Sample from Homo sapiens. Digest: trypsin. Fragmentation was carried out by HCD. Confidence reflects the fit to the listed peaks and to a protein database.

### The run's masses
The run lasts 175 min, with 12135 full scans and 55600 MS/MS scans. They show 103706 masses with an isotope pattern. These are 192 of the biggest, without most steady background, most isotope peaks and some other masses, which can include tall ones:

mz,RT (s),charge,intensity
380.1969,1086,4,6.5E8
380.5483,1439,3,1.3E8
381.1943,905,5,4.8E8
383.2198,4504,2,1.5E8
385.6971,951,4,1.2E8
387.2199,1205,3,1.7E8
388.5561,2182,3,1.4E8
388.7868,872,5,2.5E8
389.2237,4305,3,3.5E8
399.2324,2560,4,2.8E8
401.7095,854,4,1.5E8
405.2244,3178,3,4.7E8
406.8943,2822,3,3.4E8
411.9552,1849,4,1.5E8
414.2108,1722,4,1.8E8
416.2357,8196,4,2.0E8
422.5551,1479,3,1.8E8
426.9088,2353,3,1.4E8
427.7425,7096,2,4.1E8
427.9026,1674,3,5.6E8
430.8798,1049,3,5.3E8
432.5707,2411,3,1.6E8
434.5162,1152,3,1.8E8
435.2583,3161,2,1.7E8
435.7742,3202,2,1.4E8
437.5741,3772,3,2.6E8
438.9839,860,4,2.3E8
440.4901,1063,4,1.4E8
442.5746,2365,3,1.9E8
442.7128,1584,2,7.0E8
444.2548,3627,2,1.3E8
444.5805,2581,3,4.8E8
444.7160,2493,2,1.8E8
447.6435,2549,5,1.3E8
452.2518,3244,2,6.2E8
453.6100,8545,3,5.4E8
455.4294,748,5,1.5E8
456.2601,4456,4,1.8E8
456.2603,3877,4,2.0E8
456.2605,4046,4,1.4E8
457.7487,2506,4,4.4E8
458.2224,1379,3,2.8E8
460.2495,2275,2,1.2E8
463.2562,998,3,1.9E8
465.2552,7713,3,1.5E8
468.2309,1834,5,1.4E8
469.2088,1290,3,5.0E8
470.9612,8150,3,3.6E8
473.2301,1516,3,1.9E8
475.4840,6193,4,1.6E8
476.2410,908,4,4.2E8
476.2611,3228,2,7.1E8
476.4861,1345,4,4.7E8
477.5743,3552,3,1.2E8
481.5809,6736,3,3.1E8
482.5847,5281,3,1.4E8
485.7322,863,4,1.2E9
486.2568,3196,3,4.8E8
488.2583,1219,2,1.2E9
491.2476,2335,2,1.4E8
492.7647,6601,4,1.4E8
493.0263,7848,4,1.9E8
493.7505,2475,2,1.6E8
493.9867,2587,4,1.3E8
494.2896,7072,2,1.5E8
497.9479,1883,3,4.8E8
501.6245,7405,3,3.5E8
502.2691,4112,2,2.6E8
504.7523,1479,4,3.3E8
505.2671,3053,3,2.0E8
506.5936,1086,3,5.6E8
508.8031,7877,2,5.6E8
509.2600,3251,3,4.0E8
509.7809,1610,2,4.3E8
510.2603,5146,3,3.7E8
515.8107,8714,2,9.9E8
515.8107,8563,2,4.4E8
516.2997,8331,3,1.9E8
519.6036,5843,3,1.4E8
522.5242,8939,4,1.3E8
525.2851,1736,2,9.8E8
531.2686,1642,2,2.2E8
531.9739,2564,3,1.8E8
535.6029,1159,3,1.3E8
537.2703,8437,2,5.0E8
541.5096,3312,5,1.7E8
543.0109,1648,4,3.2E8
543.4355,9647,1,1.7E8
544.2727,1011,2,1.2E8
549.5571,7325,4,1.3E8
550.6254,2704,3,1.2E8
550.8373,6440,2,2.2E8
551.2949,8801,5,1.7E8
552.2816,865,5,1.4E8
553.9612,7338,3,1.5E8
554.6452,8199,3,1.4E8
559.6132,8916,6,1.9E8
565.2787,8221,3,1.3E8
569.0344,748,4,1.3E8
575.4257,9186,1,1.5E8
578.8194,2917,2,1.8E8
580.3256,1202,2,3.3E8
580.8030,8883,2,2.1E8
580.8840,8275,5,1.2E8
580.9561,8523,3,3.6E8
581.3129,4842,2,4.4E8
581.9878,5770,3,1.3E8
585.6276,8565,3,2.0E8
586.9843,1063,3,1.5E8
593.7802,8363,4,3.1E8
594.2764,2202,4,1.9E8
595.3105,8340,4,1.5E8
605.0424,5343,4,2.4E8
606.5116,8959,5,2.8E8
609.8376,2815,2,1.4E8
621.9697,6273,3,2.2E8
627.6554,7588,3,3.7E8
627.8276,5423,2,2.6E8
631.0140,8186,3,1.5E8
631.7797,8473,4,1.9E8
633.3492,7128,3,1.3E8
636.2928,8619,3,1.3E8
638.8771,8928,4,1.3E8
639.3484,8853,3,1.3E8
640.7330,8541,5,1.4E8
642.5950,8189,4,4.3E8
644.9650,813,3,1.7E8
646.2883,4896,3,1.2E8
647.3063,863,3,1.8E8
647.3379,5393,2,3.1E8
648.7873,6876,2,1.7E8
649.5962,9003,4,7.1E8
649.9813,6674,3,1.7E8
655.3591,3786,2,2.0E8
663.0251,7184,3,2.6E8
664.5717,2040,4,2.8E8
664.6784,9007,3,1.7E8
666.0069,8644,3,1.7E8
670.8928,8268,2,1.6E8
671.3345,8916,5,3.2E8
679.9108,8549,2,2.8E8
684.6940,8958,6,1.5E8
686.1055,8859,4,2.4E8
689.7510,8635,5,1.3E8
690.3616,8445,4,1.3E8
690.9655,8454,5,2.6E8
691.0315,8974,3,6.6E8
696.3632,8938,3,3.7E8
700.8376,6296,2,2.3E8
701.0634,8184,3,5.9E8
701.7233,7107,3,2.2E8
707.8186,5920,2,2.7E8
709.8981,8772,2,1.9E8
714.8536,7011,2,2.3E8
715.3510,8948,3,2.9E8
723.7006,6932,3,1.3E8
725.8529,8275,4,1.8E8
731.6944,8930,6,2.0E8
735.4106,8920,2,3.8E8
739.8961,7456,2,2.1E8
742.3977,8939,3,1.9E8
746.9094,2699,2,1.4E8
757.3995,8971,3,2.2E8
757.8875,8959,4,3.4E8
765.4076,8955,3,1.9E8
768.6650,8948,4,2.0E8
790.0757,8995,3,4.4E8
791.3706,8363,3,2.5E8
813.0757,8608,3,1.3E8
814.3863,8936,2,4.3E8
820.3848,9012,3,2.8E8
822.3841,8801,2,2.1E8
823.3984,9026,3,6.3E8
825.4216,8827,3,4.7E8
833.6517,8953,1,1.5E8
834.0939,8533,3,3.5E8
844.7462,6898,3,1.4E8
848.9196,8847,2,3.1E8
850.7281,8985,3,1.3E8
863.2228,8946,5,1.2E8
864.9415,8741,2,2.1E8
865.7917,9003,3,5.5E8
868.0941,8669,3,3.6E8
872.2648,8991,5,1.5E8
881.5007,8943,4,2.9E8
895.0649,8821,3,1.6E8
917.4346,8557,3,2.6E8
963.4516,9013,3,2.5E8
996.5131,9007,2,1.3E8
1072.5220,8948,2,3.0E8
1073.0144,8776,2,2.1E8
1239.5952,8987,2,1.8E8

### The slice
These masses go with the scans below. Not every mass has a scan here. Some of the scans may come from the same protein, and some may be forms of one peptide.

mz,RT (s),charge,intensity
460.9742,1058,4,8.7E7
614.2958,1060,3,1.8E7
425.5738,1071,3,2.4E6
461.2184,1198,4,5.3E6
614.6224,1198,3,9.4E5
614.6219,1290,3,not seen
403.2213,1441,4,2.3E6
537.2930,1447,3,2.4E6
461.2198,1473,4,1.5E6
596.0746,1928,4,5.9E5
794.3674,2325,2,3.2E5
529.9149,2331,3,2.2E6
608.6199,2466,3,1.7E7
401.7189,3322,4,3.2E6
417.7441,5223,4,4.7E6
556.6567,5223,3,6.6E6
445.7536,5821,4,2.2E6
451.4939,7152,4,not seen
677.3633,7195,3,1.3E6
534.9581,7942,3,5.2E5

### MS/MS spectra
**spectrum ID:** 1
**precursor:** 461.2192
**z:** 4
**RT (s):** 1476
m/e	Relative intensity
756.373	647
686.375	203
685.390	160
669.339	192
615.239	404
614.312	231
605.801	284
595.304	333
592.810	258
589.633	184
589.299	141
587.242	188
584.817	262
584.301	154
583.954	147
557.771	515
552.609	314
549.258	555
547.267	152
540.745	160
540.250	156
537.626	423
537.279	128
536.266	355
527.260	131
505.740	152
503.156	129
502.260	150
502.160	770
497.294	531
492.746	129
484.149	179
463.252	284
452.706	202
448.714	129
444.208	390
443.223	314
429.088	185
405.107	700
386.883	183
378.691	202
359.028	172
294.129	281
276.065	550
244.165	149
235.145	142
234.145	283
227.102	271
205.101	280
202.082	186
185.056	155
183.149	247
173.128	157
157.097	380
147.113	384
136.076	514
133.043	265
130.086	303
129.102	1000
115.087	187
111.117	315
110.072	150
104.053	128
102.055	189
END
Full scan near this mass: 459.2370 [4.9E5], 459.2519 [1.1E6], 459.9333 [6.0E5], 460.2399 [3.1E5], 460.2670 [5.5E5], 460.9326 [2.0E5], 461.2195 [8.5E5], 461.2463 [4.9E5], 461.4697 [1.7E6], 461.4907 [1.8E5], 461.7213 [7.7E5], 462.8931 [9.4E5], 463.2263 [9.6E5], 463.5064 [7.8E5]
Peptide candidates:
  C(cam)DEPILSNR(cit)SGDHRGK - 70%
  C(cam)DEPILSN(deam)RSGDHRGK - 20%
Positional isomers that this scan does not fully resolve.
From: Phosphatidylethanolamine-binding protein 1 (PEBP1, P30086)
Identified fragments, taking the likeliest candidate: imm E = 102.06, imm H = 110.07, y1-H2O = 129.10, y1-NH3 = 130.09, a1 = 133.04, y1 = 147.11, internal SN = 202.08, internal EP = 227.10, b2 = 276.07, y7++ = 378.69, b3 = 405.11, b4-H2O = 484.15, y4 = 497.29, b4 = 502.16, y9-NH3++ = 505.74, y10-NH3++ = 549.26, y10++ = 557.77, y11-NH3++ = 605.80, y11++ = 614.31, b5 = 615.24, y6 = 669.34, y7 = 756.37

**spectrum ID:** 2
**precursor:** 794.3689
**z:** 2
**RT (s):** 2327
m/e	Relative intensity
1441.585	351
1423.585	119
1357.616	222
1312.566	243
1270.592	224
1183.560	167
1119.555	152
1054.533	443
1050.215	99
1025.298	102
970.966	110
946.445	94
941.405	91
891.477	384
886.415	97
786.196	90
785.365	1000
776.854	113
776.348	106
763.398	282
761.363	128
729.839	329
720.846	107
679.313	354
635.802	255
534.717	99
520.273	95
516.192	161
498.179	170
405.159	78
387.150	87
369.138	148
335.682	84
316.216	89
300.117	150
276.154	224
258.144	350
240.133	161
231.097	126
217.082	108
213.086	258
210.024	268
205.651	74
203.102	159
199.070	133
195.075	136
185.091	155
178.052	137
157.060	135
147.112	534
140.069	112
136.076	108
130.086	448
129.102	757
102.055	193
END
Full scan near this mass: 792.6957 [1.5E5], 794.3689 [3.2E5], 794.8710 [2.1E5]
Peptide candidates:
  ETSSEYQSRMLEK - 99%
From: Histamine N-methyltransferase (HNMT, P50135)
Identified fragments: a1 = 102.06, y1-H2O = 129.10, y1-NH3 = 130.09, imm Y = 136.08, y1 = 147.11, a2 = 203.10, b2-H2O = 213.09, b2 = 231.10, y2-H2O = 258.14, y2 = 276.15, b3-H2O = 300.12, b4-H2O = 387.15, b4 = 405.16, b5-H2O = 516.19, y4 = 520.27, b9++ = 534.72, y10++ = 635.80, y11++ = 679.31, y12-H2O++ = 720.85, y12++ = 729.84, y6 = 763.40, p-H2O++ = 785.37, y7 = 891.48, y8 = 1054.53, y9 = 1183.56, y10 = 1270.59, b11 = 1312.57, y11 = 1357.62, b12-H2O = 1423.59, b12 = 1441.59

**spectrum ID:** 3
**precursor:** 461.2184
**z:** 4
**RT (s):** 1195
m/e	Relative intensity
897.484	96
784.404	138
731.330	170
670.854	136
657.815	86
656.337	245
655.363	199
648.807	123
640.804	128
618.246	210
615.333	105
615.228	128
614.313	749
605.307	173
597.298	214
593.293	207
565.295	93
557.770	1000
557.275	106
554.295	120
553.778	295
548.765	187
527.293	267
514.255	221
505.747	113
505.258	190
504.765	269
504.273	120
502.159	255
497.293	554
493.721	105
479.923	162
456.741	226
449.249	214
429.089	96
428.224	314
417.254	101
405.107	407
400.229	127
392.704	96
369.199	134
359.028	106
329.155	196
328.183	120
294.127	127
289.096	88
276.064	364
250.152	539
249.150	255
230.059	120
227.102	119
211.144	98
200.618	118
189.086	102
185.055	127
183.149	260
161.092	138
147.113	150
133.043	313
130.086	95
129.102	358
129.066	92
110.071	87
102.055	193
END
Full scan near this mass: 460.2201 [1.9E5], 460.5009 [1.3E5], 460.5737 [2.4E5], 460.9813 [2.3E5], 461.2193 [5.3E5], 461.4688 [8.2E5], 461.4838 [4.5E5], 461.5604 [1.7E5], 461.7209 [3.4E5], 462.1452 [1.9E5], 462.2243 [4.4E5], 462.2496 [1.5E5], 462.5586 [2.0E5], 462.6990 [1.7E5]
Peptide candidates:
  C(cam)DEPILSN(deam)RSGDHRGK - 98%
From: Phosphatidylethanolamine-binding protein 1 (PEBP1, P30086)
Identified fragments: imm E = 102.06, imm H = 110.07, y1-H2O = 129.10, y1-NH3 = 130.09, a1 = 133.04, y1 = 147.11, internal PI-CO = 183.15, internal PI = 211.14, internal EP = 227.10, y4++ = 249.15, b2 = 276.06, b3 = 405.11, y8++ = 456.74, y13+++ = 479.92, y4 = 497.29, b4 = 502.16, y9++ = 514.26, y10-H2O++ = 548.77, y10++ = 557.77, y11-H2O++ = 605.31, y11++ = 614.31, y12++ = 670.85

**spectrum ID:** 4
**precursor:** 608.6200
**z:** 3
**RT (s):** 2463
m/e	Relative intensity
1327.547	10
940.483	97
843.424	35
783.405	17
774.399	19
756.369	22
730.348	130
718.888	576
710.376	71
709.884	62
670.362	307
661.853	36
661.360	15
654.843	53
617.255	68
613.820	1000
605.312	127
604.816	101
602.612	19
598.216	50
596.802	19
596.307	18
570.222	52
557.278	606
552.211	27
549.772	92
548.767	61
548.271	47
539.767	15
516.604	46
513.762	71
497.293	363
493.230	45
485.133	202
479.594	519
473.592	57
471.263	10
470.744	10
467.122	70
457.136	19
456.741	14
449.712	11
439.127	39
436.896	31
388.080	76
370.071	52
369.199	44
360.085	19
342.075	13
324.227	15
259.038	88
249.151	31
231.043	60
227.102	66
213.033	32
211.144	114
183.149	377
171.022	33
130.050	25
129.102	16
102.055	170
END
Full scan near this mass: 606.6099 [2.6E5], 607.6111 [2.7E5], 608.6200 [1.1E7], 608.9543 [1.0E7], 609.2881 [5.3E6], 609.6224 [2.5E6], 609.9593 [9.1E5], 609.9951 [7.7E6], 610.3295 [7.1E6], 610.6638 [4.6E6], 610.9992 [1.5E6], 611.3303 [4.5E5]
Relative to scan 3, this peptide measures about 18.01 Da lighter. Recurring here: scan 3's y4, y4++ and y8++.
Peptide candidates:
  C(pyrocam)DEPILSNRSGDHRGK - 75%
From: Phosphatidylethanolamine-binding protein 1 (PEBP1, P30086), if the peptide is right
Identified fragments: imm E = 102.06, y1-H2O = 129.10, internal PI-CO = 183.15, internal PI = 211.14, internal EP = 227.10, a2 = 231.04, y4++ = 249.15, b2 = 259.04, internal PIL = 324.23, a3 = 360.09, b3-H2O = 370.07, b3 = 388.08, y8++ = 456.74, a4 = 457.14, b4-H2O = 467.12, internal LSNR = 471.26, y13+++ = 479.59, b4 = 485.13, y4 = 497.29, y9++ = 513.76, y10-H2O++ = 548.27, y10-NH3++ = 548.77, y10++ = 557.28, a5 = 570.22, b5 = 598.22, p-H2O+++ = 602.61, y11-H2O++ = 604.82, y11-NH3++ = 605.31, y11++ = 613.82, y12-H2O++ = 661.36, y12-NH3++ = 661.85, y12++ = 670.36, y13-H2O++ = 709.88, y13-NH3++ = 710.38, y13++ = 718.89, y7 = 756.37, y14-H2O++ = 774.40, y14++ = 783.41, b12 = 1327.55

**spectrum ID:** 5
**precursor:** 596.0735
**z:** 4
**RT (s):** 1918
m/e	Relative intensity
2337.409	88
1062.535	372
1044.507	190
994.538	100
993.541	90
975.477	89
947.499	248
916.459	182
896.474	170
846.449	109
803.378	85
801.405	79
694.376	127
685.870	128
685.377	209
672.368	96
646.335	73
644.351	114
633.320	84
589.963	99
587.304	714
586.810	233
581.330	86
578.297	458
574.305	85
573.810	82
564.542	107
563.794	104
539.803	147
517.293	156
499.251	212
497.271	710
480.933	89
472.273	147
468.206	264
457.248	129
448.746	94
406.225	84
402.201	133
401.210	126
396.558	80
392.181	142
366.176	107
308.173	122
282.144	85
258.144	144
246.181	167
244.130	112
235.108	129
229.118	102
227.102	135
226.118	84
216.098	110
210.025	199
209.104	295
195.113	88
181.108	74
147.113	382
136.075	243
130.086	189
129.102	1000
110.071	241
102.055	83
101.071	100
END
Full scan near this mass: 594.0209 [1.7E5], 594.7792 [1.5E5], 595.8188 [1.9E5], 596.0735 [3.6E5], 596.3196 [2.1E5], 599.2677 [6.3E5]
Peptide candidates:
  AHVGVAHRIHHATPPQAQPEVK via the M+1 peak - 90%
From: Coiled-coil domain-containing protein 92 (CCDC92, Q53HC0)
Identified fragments: imm Q = 101.07, imm E = 102.06, imm H = 110.07, y1-H2O = 129.10, y1-NH3 = 130.09, y1 = 147.11, a2 = 181.11, b2 = 209.10, y2 = 246.18, b3 = 308.17, b8-NH3++ = 406.23, y8++ = 448.75, y4 = 472.27, y9++ = 497.27, b6-H2O = 517.29, b10++ = 539.80, y11-H2O++ = 574.31, b7 = 672.37, b13-H2O++ = 685.38, b13-NH3++ = 685.87, b13++ = 694.38, b16-H2O++ = 846.45, y8 = 896.47, y9 = 993.54, b19-H2O++ = 994.54

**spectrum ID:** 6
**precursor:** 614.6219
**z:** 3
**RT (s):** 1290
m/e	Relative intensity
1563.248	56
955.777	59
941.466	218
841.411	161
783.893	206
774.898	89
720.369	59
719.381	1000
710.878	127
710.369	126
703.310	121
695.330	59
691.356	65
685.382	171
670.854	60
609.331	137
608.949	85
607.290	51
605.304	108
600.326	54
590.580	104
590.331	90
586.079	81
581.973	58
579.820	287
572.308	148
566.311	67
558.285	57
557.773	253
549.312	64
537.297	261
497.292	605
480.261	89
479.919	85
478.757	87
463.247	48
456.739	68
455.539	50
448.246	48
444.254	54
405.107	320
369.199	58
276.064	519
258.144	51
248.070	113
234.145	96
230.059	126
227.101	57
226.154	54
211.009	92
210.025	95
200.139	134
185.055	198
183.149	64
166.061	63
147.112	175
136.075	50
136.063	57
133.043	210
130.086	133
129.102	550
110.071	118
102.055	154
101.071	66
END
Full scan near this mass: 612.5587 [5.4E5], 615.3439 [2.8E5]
The same neutral mass as scan 3, in a different charge state, but 2 min later. Recurring here: scan 3's b2, b3, y1, y4, y8++, y10++, y12++ and y13+++.
Peptide candidates:
  C(cam)DEPILSN(deam)RSGDHRGK - 98%
From: Phosphatidylethanolamine-binding protein 1 (PEBP1, P30086)
Identified fragments: imm E = 102.06, imm H = 110.07, y1-H2O = 129.10, y1-NH3 = 130.09, a1 = 133.04, y1 = 147.11, internal EP = 227.10, a2 = 248.07, b2 = 276.06, b3 = 405.11, y8++ = 456.74, y13+++ = 479.92, y4-NH3 = 480.26, y4 = 497.29, y10++ = 557.77, y11-H2O++ = 605.30, p-NH3+++ = 608.95, y12++ = 670.85, y13-H2O++ = 710.37, y13++ = 719.38, y14-H2O++ = 774.90, y14++ = 783.89, y15++ = 841.41

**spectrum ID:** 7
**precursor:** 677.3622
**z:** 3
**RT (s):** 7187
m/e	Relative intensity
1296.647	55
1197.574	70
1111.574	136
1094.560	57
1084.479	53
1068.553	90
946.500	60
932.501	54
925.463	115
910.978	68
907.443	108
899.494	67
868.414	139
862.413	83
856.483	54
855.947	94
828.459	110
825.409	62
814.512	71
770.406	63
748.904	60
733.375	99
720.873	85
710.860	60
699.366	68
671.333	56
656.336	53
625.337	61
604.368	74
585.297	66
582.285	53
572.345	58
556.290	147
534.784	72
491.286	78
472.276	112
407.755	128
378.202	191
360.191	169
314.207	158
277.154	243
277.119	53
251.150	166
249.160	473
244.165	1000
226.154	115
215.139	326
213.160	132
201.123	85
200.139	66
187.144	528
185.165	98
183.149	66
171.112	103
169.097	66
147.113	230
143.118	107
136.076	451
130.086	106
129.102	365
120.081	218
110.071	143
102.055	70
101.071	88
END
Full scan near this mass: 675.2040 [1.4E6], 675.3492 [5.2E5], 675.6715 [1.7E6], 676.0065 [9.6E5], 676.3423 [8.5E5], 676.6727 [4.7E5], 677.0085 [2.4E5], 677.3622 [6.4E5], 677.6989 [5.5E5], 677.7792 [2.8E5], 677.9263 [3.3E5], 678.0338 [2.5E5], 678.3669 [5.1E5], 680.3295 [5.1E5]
Peptide candidates:
  LYTLVLTDPDAPSR(cit)KDPK - 60%
From: Phosphatidylethanolamine-binding protein 1 (PEBP1, P30086), if the peptide is right
Identified fragments: y1-H2O = 129.10, y1-NH3 = 130.09, imm Y = 136.08, y1 = 147.11, internal AP = 169.10, internal LV-CO = 185.17, internal TL-CO = 187.14, internal LV = 213.16, internal TL = 215.14, y2-H2O = 226.15, y2 = 244.17, a2 = 249.16, b2 = 277.15, internal TLV = 314.21, b3-H2O = 360.19, b3 = 378.20, b4 = 491.29, y10++ = 556.29, b5-H2O = 572.35, internal PSR(cit)KD = 585.30, y13++ = 720.87, y14++ = 770.41, y7 = 828.46, y8 = 899.49, y10 = 1111.57

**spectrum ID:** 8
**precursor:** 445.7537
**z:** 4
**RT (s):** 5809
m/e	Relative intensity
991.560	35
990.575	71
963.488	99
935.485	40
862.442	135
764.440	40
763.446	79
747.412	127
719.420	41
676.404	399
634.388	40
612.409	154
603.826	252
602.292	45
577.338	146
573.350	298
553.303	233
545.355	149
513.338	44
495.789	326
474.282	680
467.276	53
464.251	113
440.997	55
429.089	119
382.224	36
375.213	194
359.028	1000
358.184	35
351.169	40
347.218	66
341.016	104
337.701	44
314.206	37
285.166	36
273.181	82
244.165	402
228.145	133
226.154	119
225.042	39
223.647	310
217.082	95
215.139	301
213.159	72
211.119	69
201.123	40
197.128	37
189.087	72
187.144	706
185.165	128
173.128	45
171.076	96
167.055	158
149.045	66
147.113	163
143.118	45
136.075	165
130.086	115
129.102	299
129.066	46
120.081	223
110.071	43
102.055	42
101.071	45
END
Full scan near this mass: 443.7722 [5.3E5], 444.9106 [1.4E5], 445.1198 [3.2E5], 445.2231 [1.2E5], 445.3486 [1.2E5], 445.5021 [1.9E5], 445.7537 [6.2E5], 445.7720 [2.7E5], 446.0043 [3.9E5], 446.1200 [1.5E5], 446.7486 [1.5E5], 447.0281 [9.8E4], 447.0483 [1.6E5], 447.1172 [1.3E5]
Peptide candidates:
  ARFVVTDGGITRVYPK via the M+1 peak - 90%
From: Voltage-dependent calcium channel subunit alpha-2/delta-1 (CACNA2D1, P54289)
Identified fragments: imm F = 120.08, y1-H2O = 129.10, y1-NH3 = 130.09, imm Y = 136.08, y1 = 147.11, b2-NH3 = 211.12, y2-H2O = 226.15, b2 = 228.15, y2 = 244.17, b6++ = 337.70, a3 = 347.22, b3-NH3 = 358.18, b3 = 375.21, y6++ = 382.22, p-H2O++++ = 441.00, y8++ = 467.28, b4 = 474.28, y9++ = 495.79, a5 = 545.36, y10++ = 553.30, b5 = 573.35, y11++ = 603.83, y6 = 763.45, y9 = 990.58

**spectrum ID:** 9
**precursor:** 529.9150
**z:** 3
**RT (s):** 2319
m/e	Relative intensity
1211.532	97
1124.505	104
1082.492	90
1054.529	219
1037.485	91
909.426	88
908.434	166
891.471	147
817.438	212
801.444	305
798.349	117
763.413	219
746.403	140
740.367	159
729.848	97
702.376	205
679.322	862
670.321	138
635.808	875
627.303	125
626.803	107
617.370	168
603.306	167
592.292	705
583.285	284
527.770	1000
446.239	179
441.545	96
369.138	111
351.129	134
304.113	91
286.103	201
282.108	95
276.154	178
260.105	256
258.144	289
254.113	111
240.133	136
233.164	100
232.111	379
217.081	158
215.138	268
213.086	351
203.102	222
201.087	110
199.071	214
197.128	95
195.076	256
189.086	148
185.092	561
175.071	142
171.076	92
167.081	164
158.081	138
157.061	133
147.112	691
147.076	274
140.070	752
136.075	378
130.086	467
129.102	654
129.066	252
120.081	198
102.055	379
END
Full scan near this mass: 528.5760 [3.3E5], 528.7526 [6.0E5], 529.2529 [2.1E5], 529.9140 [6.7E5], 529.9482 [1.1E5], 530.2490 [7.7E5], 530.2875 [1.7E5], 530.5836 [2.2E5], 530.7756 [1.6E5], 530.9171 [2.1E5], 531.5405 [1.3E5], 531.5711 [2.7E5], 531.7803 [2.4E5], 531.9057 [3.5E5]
The same neutral mass as scan 2, at another charge and at about the same time. The peaks in common include that scan's y1, y2, y6, y7, y8, y10++, y11++ and y12++.
Peptide candidates:
  ETSSEYQSRMLEK - 99%
From: Histamine N-methyltransferase (HNMT, P50135)
Identified fragments: a1 = 102.06, y1-H2O = 129.10, y1-NH3 = 130.09, imm Y = 136.08, internal SS-CO = 147.08, y1 = 147.11, internal SS-H2O = 157.06, internal TS-H2O = 171.08, internal SS = 175.07, internal TS = 189.09, internal SE-H2O = 199.07, a2 = 203.10, b2-H2O = 213.09, internal SE = 217.08, y2-H2O = 258.14, y2 = 276.15, internal SSE-H2O = 286.10, internal SSE = 304.11, y7++ = 446.24, y8++ = 527.77, y9-H2O++ = 583.29, y9++ = 592.29, y10-H2O++ = 626.80, y10-H2O++ isotope = 627.30, y10++ = 635.81, y11-H2O++ = 670.32, y11++ = 679.32, y12++ = 729.85, y6 = 763.41, y7 = 891.47, y8 = 1054.53

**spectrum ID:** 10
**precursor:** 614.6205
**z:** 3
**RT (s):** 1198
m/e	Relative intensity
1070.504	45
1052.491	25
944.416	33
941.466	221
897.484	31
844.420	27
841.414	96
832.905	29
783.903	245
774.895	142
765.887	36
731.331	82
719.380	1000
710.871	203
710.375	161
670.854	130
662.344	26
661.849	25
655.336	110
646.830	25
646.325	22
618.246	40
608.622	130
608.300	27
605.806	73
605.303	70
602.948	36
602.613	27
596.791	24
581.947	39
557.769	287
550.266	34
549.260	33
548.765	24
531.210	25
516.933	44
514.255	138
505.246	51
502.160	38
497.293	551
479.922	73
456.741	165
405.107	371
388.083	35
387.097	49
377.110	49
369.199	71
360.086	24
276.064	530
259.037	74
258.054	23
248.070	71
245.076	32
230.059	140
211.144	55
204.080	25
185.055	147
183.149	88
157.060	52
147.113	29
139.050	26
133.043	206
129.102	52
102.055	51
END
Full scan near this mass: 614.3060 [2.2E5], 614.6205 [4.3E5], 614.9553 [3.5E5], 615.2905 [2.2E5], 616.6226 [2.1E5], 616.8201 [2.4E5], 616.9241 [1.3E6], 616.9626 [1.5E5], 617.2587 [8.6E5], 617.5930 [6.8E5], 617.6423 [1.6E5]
Same precursor as scan 6, but 2 min earlier. The peaks in common include scan 6's y4, y8++, y10++, y12++, y13++, y13+++, y14++ and y15++.
Peptide candidates:
  C(cam)DEPILSN(deam)RSGDHRGK - 98%
From: Phosphatidylethanolamine-binding protein 1 (PEBP1, P30086)
Identified fragments: imm E = 102.06, y1-H2O = 129.10, a1 = 133.04, y1 = 147.11, internal PI-CO = 183.15, internal PI = 211.14, internal DE = 245.08, a2 = 248.07, b2-H2O = 258.05, b2 = 276.06, a3 = 377.11, b3-H2O = 387.10, b3 = 405.11, y8++ = 456.74, y13+++ = 479.92, y4 = 497.29, b4 = 502.16, y9-H2O++ = 505.25, y9++ = 514.26, y10-H2O++ = 548.77, y10-NH3++ = 549.26, y10++ = 557.77, y11-H2O++ = 605.30, y11-H2O++ isotope = 605.81, p-H2O+++ = 608.62, y12-H2O++ = 661.85, y12-NH3++ = 662.34, y12++ = 670.85, y13-H2O++ = 710.38, y13-NH3++ = 710.87, y13++ = 719.38, y14-H2O++ = 774.90, y14++ = 783.90, y15-NH3++ = 832.91, y15++ = 841.41

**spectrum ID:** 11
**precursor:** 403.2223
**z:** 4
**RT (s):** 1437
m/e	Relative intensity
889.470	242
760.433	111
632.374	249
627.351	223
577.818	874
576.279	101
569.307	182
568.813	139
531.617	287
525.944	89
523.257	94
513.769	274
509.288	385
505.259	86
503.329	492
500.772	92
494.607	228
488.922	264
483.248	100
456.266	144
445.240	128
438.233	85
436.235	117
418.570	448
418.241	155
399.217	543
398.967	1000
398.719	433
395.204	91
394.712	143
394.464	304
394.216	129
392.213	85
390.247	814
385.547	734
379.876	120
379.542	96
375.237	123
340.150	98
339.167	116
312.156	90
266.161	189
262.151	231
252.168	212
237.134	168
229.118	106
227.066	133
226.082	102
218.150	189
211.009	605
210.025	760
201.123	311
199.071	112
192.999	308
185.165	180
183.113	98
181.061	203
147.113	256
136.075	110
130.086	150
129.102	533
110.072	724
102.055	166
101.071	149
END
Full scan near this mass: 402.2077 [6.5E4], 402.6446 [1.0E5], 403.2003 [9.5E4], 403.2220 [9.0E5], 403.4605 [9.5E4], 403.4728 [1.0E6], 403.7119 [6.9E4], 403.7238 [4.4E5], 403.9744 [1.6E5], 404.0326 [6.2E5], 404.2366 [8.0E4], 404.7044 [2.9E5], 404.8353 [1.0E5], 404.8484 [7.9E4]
Peptide candidates:
  QDLVHKEQELSRK - 99%
From: F-box only protein 41 (FBXO41, Q8TF61)
Identified fragments: a1 = 101.07, imm E = 102.06, imm H = 110.07, y1-H2O = 129.10, y1-NH3 = 130.09, y1 = 147.11, internal LS-H2O = 183.11, internal LS = 201.12, b2-H2O = 226.08, b2-NH3 = 227.07, internal DL = 229.12, internal VH = 237.13, y4++ = 252.17, internal HK = 266.16, b3-H2O = 339.17, b3-NH3 = 340.15, y9+++ = 385.55, y3 = 390.25, internal HKE = 395.20, p-H2O++++ = 398.72, p-NH3++++ = 398.97, p-NH3++++ isotope = 399.22, y10+++ = 418.57, y7-H2O++ = 436.24, b4-H2O = 438.23, y7++ = 445.24, y11+++ = 456.27, y12+++ = 494.61, y8-NH3++ = 500.77, y4 = 503.33, y8++ = 509.29, y9-H2O++ = 568.81, y9-NH3++ = 569.31, b5-NH3 = 576.28, y9++ = 577.82, y10++ = 627.35, y5 = 632.37, y6 = 760.43, y7 = 889.47

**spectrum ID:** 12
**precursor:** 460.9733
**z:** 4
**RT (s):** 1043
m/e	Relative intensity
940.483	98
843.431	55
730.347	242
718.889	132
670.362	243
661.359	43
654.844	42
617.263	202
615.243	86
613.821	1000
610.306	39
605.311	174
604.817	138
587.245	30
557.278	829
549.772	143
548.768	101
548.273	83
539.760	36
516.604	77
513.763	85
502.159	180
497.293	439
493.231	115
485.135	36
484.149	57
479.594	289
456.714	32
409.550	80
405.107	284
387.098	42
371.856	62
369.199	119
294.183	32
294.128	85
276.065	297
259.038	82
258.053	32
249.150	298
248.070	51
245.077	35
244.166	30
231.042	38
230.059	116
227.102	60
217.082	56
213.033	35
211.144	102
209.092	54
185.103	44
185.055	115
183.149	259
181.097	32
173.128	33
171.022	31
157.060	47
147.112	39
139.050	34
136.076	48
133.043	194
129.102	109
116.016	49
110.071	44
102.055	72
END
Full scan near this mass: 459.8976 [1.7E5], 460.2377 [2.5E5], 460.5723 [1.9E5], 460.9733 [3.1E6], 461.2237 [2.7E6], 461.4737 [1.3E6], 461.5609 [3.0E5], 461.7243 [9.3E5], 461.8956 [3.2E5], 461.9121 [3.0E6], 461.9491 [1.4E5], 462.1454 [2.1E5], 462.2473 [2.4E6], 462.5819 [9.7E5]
Against scan 10, this peptide measures about 0.98 Da lighter. The peaks in common include that scan's b2, b3, b4, y1 and y4. Moved by the same mass, divided by the ion's charge: scan 10's y9++ to 513.76, y10++ to 557.28, y12++ to 670.36, y13++ to 718.89, y13+++ to 479.59.
Peptide candidates:
  C(cam)DEPILSNRSGDHRGK - 99%
From: Phosphatidylethanolamine-binding protein 1 (PEBP1, P30086)
Identified fragments: imm E = 102.06, imm H = 110.07, y1-H2O = 129.10, a1 = 133.04, y1 = 147.11, internal PI-CO = 183.15, internal EP-H2O = 209.09, internal PI = 211.14, internal DE-CO = 217.08, internal EP = 227.10, internal DE = 245.08, a2 = 248.07, y4++ = 249.15, b2-H2O = 258.05, b2 = 276.07, y10+++ = 371.86, b3-H2O = 387.10, b3 = 405.11, y11+++ = 409.55, p-NH3++++ = 456.71, y13+++ = 479.59, b4-H2O = 484.15, y4 = 497.29, b4 = 502.16, y9++ = 513.76, y10-H2O++ = 548.27, y10-NH3++ = 548.77, y10++ = 557.28, a5 = 587.25, y11-H2O++ = 604.82, y11-NH3++ = 605.31, y11++ = 613.82, b5 = 615.24, y12-H2O++ = 661.36, y12++ = 670.36, y13++ = 718.89

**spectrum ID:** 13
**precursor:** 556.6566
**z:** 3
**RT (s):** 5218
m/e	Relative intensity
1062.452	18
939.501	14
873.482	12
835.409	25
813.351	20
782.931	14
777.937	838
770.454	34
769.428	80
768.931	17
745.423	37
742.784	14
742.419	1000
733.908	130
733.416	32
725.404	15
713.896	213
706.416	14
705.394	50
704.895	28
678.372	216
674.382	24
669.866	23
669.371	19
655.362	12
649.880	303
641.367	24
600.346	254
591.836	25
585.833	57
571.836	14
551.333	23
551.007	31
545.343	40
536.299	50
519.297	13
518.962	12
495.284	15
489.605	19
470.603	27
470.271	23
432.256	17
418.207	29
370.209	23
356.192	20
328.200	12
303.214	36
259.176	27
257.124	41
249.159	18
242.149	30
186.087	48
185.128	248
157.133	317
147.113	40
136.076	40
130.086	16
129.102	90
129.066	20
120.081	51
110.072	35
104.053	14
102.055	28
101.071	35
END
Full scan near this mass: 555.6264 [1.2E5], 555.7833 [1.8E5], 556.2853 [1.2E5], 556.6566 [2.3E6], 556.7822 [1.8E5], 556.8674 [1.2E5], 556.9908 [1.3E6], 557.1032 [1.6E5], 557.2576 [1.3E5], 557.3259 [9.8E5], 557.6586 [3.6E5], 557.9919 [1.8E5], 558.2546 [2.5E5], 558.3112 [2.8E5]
Peptide candidates:
  IAGQVGRLQAELERK - 99%
From: F-box only protein 41 (FBXO41, Q8TF61)
Identified fragments: imm Q = 101.07, imm E = 102.06, internal AG = 129.07, y1-H2O = 129.10, y1-NH3 = 130.09, y1 = 147.11, a2 = 157.13, b2 = 185.13, internal GQ = 186.09, b3 = 242.15, internal AGQ = 257.12, y2 = 303.21, internal AGQV = 356.19, b4 = 370.21, y3 = 432.26, y13+++ = 495.28, y14+++ = 518.96, y14+++ isotope = 519.30, y4 = 545.34, y9++ = 571.84, y10-NH3++ = 591.84, y10++ = 600.35, y11-NH3++ = 641.37, y11++ = 649.88, y5 = 674.38, y12-NH3++ = 705.39, y13-H2O++ = 733.42, y13-NH3++ = 733.91, y13++ = 742.42, y6 = 745.42, y14-H2O++ = 768.93, y14-NH3++ = 769.43, y14++ = 777.94, y7 = 873.48

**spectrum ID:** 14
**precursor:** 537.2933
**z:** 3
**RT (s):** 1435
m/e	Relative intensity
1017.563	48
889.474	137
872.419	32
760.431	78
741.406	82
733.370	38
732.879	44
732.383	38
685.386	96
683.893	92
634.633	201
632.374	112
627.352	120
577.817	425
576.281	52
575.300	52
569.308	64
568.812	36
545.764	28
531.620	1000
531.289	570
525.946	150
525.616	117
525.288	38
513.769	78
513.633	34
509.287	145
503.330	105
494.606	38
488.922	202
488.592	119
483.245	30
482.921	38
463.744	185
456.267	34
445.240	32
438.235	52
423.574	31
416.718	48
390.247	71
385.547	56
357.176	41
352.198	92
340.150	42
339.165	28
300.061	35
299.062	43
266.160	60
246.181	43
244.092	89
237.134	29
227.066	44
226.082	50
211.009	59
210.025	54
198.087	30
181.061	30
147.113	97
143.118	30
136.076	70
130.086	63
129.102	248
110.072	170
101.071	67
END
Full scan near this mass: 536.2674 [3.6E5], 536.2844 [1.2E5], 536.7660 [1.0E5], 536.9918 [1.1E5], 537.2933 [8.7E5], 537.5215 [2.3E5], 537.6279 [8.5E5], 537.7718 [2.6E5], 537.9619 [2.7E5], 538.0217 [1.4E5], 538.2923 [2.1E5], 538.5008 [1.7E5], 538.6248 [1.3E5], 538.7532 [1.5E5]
The same neutral mass as scan 11, at another charge and at about the same time. The peaks in common include scan 11's y6, y7, y7++, y8++, y9++, y10++, y11+++ and y12+++.
Peptide candidates:
  QDLVHKEQELSRK - 99%
From: F-box only protein 41 (FBXO41, Q8TF61)
Identified fragments: a1 = 101.07, imm H = 110.07, y1-H2O = 129.10, y1-NH3 = 130.09, y1 = 147.11, b2-H2O = 226.08, b2-NH3 = 227.07, internal VH = 237.13, b2 = 244.09, internal HK = 266.16, b3-H2O = 339.17, b3-NH3 = 340.15, b6-H2O++ = 352.20, b3 = 357.18, y3 = 390.25, b7-H2O++ = 416.72, b4-H2O = 438.24, y7++ = 445.24, y11+++ = 456.27, y12+++ = 494.61, y4 = 503.33, y8++ = 509.29, p-H2O+++ = 531.29, p-NH3+++ = 531.62, b9-NH3++ = 545.76, y9-H2O++ = 568.81, y9-NH3++ = 569.31, b5-NH3 = 576.28, y9++ = 577.82, y10++ = 627.35, y5 = 632.37, y11++ = 683.89, b12++ = 732.38, b12++ isotope = 732.88, y12++ = 741.41, y6 = 760.43, y7 = 889.47, y8 = 1017.56

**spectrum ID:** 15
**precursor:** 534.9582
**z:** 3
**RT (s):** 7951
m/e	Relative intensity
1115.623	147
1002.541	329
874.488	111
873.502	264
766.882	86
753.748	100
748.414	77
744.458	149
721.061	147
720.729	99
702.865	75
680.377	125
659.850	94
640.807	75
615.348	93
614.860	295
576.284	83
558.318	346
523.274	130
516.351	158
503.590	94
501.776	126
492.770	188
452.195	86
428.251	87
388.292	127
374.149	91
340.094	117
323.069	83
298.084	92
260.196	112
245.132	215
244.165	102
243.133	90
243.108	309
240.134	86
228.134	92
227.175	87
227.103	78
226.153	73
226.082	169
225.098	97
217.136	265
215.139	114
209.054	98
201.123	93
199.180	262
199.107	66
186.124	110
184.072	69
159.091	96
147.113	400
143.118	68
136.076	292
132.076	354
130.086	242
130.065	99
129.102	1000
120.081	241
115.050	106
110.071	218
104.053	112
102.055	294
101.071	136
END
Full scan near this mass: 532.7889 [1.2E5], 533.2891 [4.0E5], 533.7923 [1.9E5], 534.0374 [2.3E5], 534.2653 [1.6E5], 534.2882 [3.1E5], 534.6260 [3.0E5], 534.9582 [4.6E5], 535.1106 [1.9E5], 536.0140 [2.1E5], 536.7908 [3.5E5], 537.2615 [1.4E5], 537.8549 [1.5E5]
Peptide candidates:
  NQMLIEEEVQKLK via the M+1 peak - 99%
From: Ubiquitin carboxyl-terminal hydrolase isozyme L5 (UCHL5, Q9Y5K5)
Identified fragments: imm Q = 101.07, imm E = 102.06, imm M = 104.05, y1-H2O = 129.10, y1-NH3 = 130.09, y1 = 147.11, b2-H2O = 225.10, b2-NH3 = 226.08, b2 = 243.11, y2 = 260.20, b3 = 374.15, y3 = 388.29, y7-H2O++ = 428.25, y8-H2O++ = 492.77, y8++ = 501.78, y4 = 516.35, y9++ = 558.32, y10++ = 614.86, y11++ = 680.38, y6 = 744.46, y7 = 873.50, y8 = 1002.54, y9 = 1115.62

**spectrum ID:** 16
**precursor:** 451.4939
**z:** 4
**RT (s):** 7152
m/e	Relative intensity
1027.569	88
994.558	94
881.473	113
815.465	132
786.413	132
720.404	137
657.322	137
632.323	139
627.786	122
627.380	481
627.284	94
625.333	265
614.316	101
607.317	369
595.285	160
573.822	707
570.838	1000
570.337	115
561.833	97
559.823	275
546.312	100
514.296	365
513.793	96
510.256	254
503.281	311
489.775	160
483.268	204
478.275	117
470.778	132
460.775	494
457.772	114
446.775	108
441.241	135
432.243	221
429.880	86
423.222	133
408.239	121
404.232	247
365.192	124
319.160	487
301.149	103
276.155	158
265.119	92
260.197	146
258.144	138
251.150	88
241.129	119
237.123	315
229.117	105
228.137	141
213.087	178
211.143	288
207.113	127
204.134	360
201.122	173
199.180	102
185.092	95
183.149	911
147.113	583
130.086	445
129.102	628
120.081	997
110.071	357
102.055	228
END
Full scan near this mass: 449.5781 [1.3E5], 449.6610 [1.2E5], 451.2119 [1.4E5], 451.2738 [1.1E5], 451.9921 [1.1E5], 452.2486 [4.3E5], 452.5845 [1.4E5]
Peptide candidates:
  TRPQAPRLPEFSFEK - 99%
From: Endoplasmic reticulum junction formation protein lunapark (LNPK, Q9C0E8)
Identified fragments: imm E = 102.06, imm F = 120.08, y1-H2O = 129.10, y1-NH3 = 130.09, y1 = 147.11, b2-NH3 = 241.13, y2-H2O = 258.14, y2 = 276.16, b7++ = 404.23, y3 = 423.22, b8++ = 460.78, b4 = 483.27, y4 = 510.26, b10++ = 573.82, y10++ = 625.33, y5 = 657.32
Probably co-isolated: NLHLELEALNGK/3 at m/z 450.92, with y2 = 204.13, b3 = 365.19, b4 = 478.28, b5 = 607.32, b6 = 720.40

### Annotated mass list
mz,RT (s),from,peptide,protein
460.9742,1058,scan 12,C(cam)DEPILSNRSGDHRGK,PEBP1
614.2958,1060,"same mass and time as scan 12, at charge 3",C(cam)DEPILSNRSGDHRGK,PEBP1
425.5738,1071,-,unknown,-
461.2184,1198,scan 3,C(cam)DEPILSN(deam)RSGDHRGK,PEBP1
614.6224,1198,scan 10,C(cam)DEPILSN(deam)RSGDHRGK,PEBP1
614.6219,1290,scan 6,C(cam)DEPILSN(deam)RSGDHRGK,PEBP1
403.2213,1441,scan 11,QDLVHKEQELSRK,FBXO41
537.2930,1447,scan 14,QDLVHKEQELSRK,FBXO41
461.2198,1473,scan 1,C(cam)DEPILSNR(cit)SGDHRGK (site uncertain),PEBP1
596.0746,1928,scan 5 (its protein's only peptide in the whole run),AHVGVAHRIHHATPPQAQPEVK via the M+1 peak,CCDC92 (rests on one peptide)
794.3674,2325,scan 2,ETSSEYQSRMLEK,HNMT
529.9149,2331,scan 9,ETSSEYQSRMLEK,HNMT
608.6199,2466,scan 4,C(pyrocam)DEPILSNRSGDHRGK (uncertain),"PEBP1, if the peptide is right"
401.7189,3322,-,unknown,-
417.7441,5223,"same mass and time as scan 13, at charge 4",IAGQVGRLQAELERK,FBXO41
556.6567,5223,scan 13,IAGQVGRLQAELERK,FBXO41
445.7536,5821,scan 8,ARFVVTDGGITRVYPK via the M+1 peak,CACNA2D1
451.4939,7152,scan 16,TRPQAPRLPEFSFEK,LNPK
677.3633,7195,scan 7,LYTLVLTDPDAPSR(cit)KDPK (uncertain),"PEBP1, if the peptide is right"
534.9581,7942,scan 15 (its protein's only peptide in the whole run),NQMLIEEEVQKLK via the M+1 peak,UCHL5 (rests on one peptide)

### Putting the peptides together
- Scans 11, 13 and 14: 2 peptides of F-box only protein 41 (FBXO41, Q8TF61). These scans cover residues 230-244 and 288-300 of its 875 residues.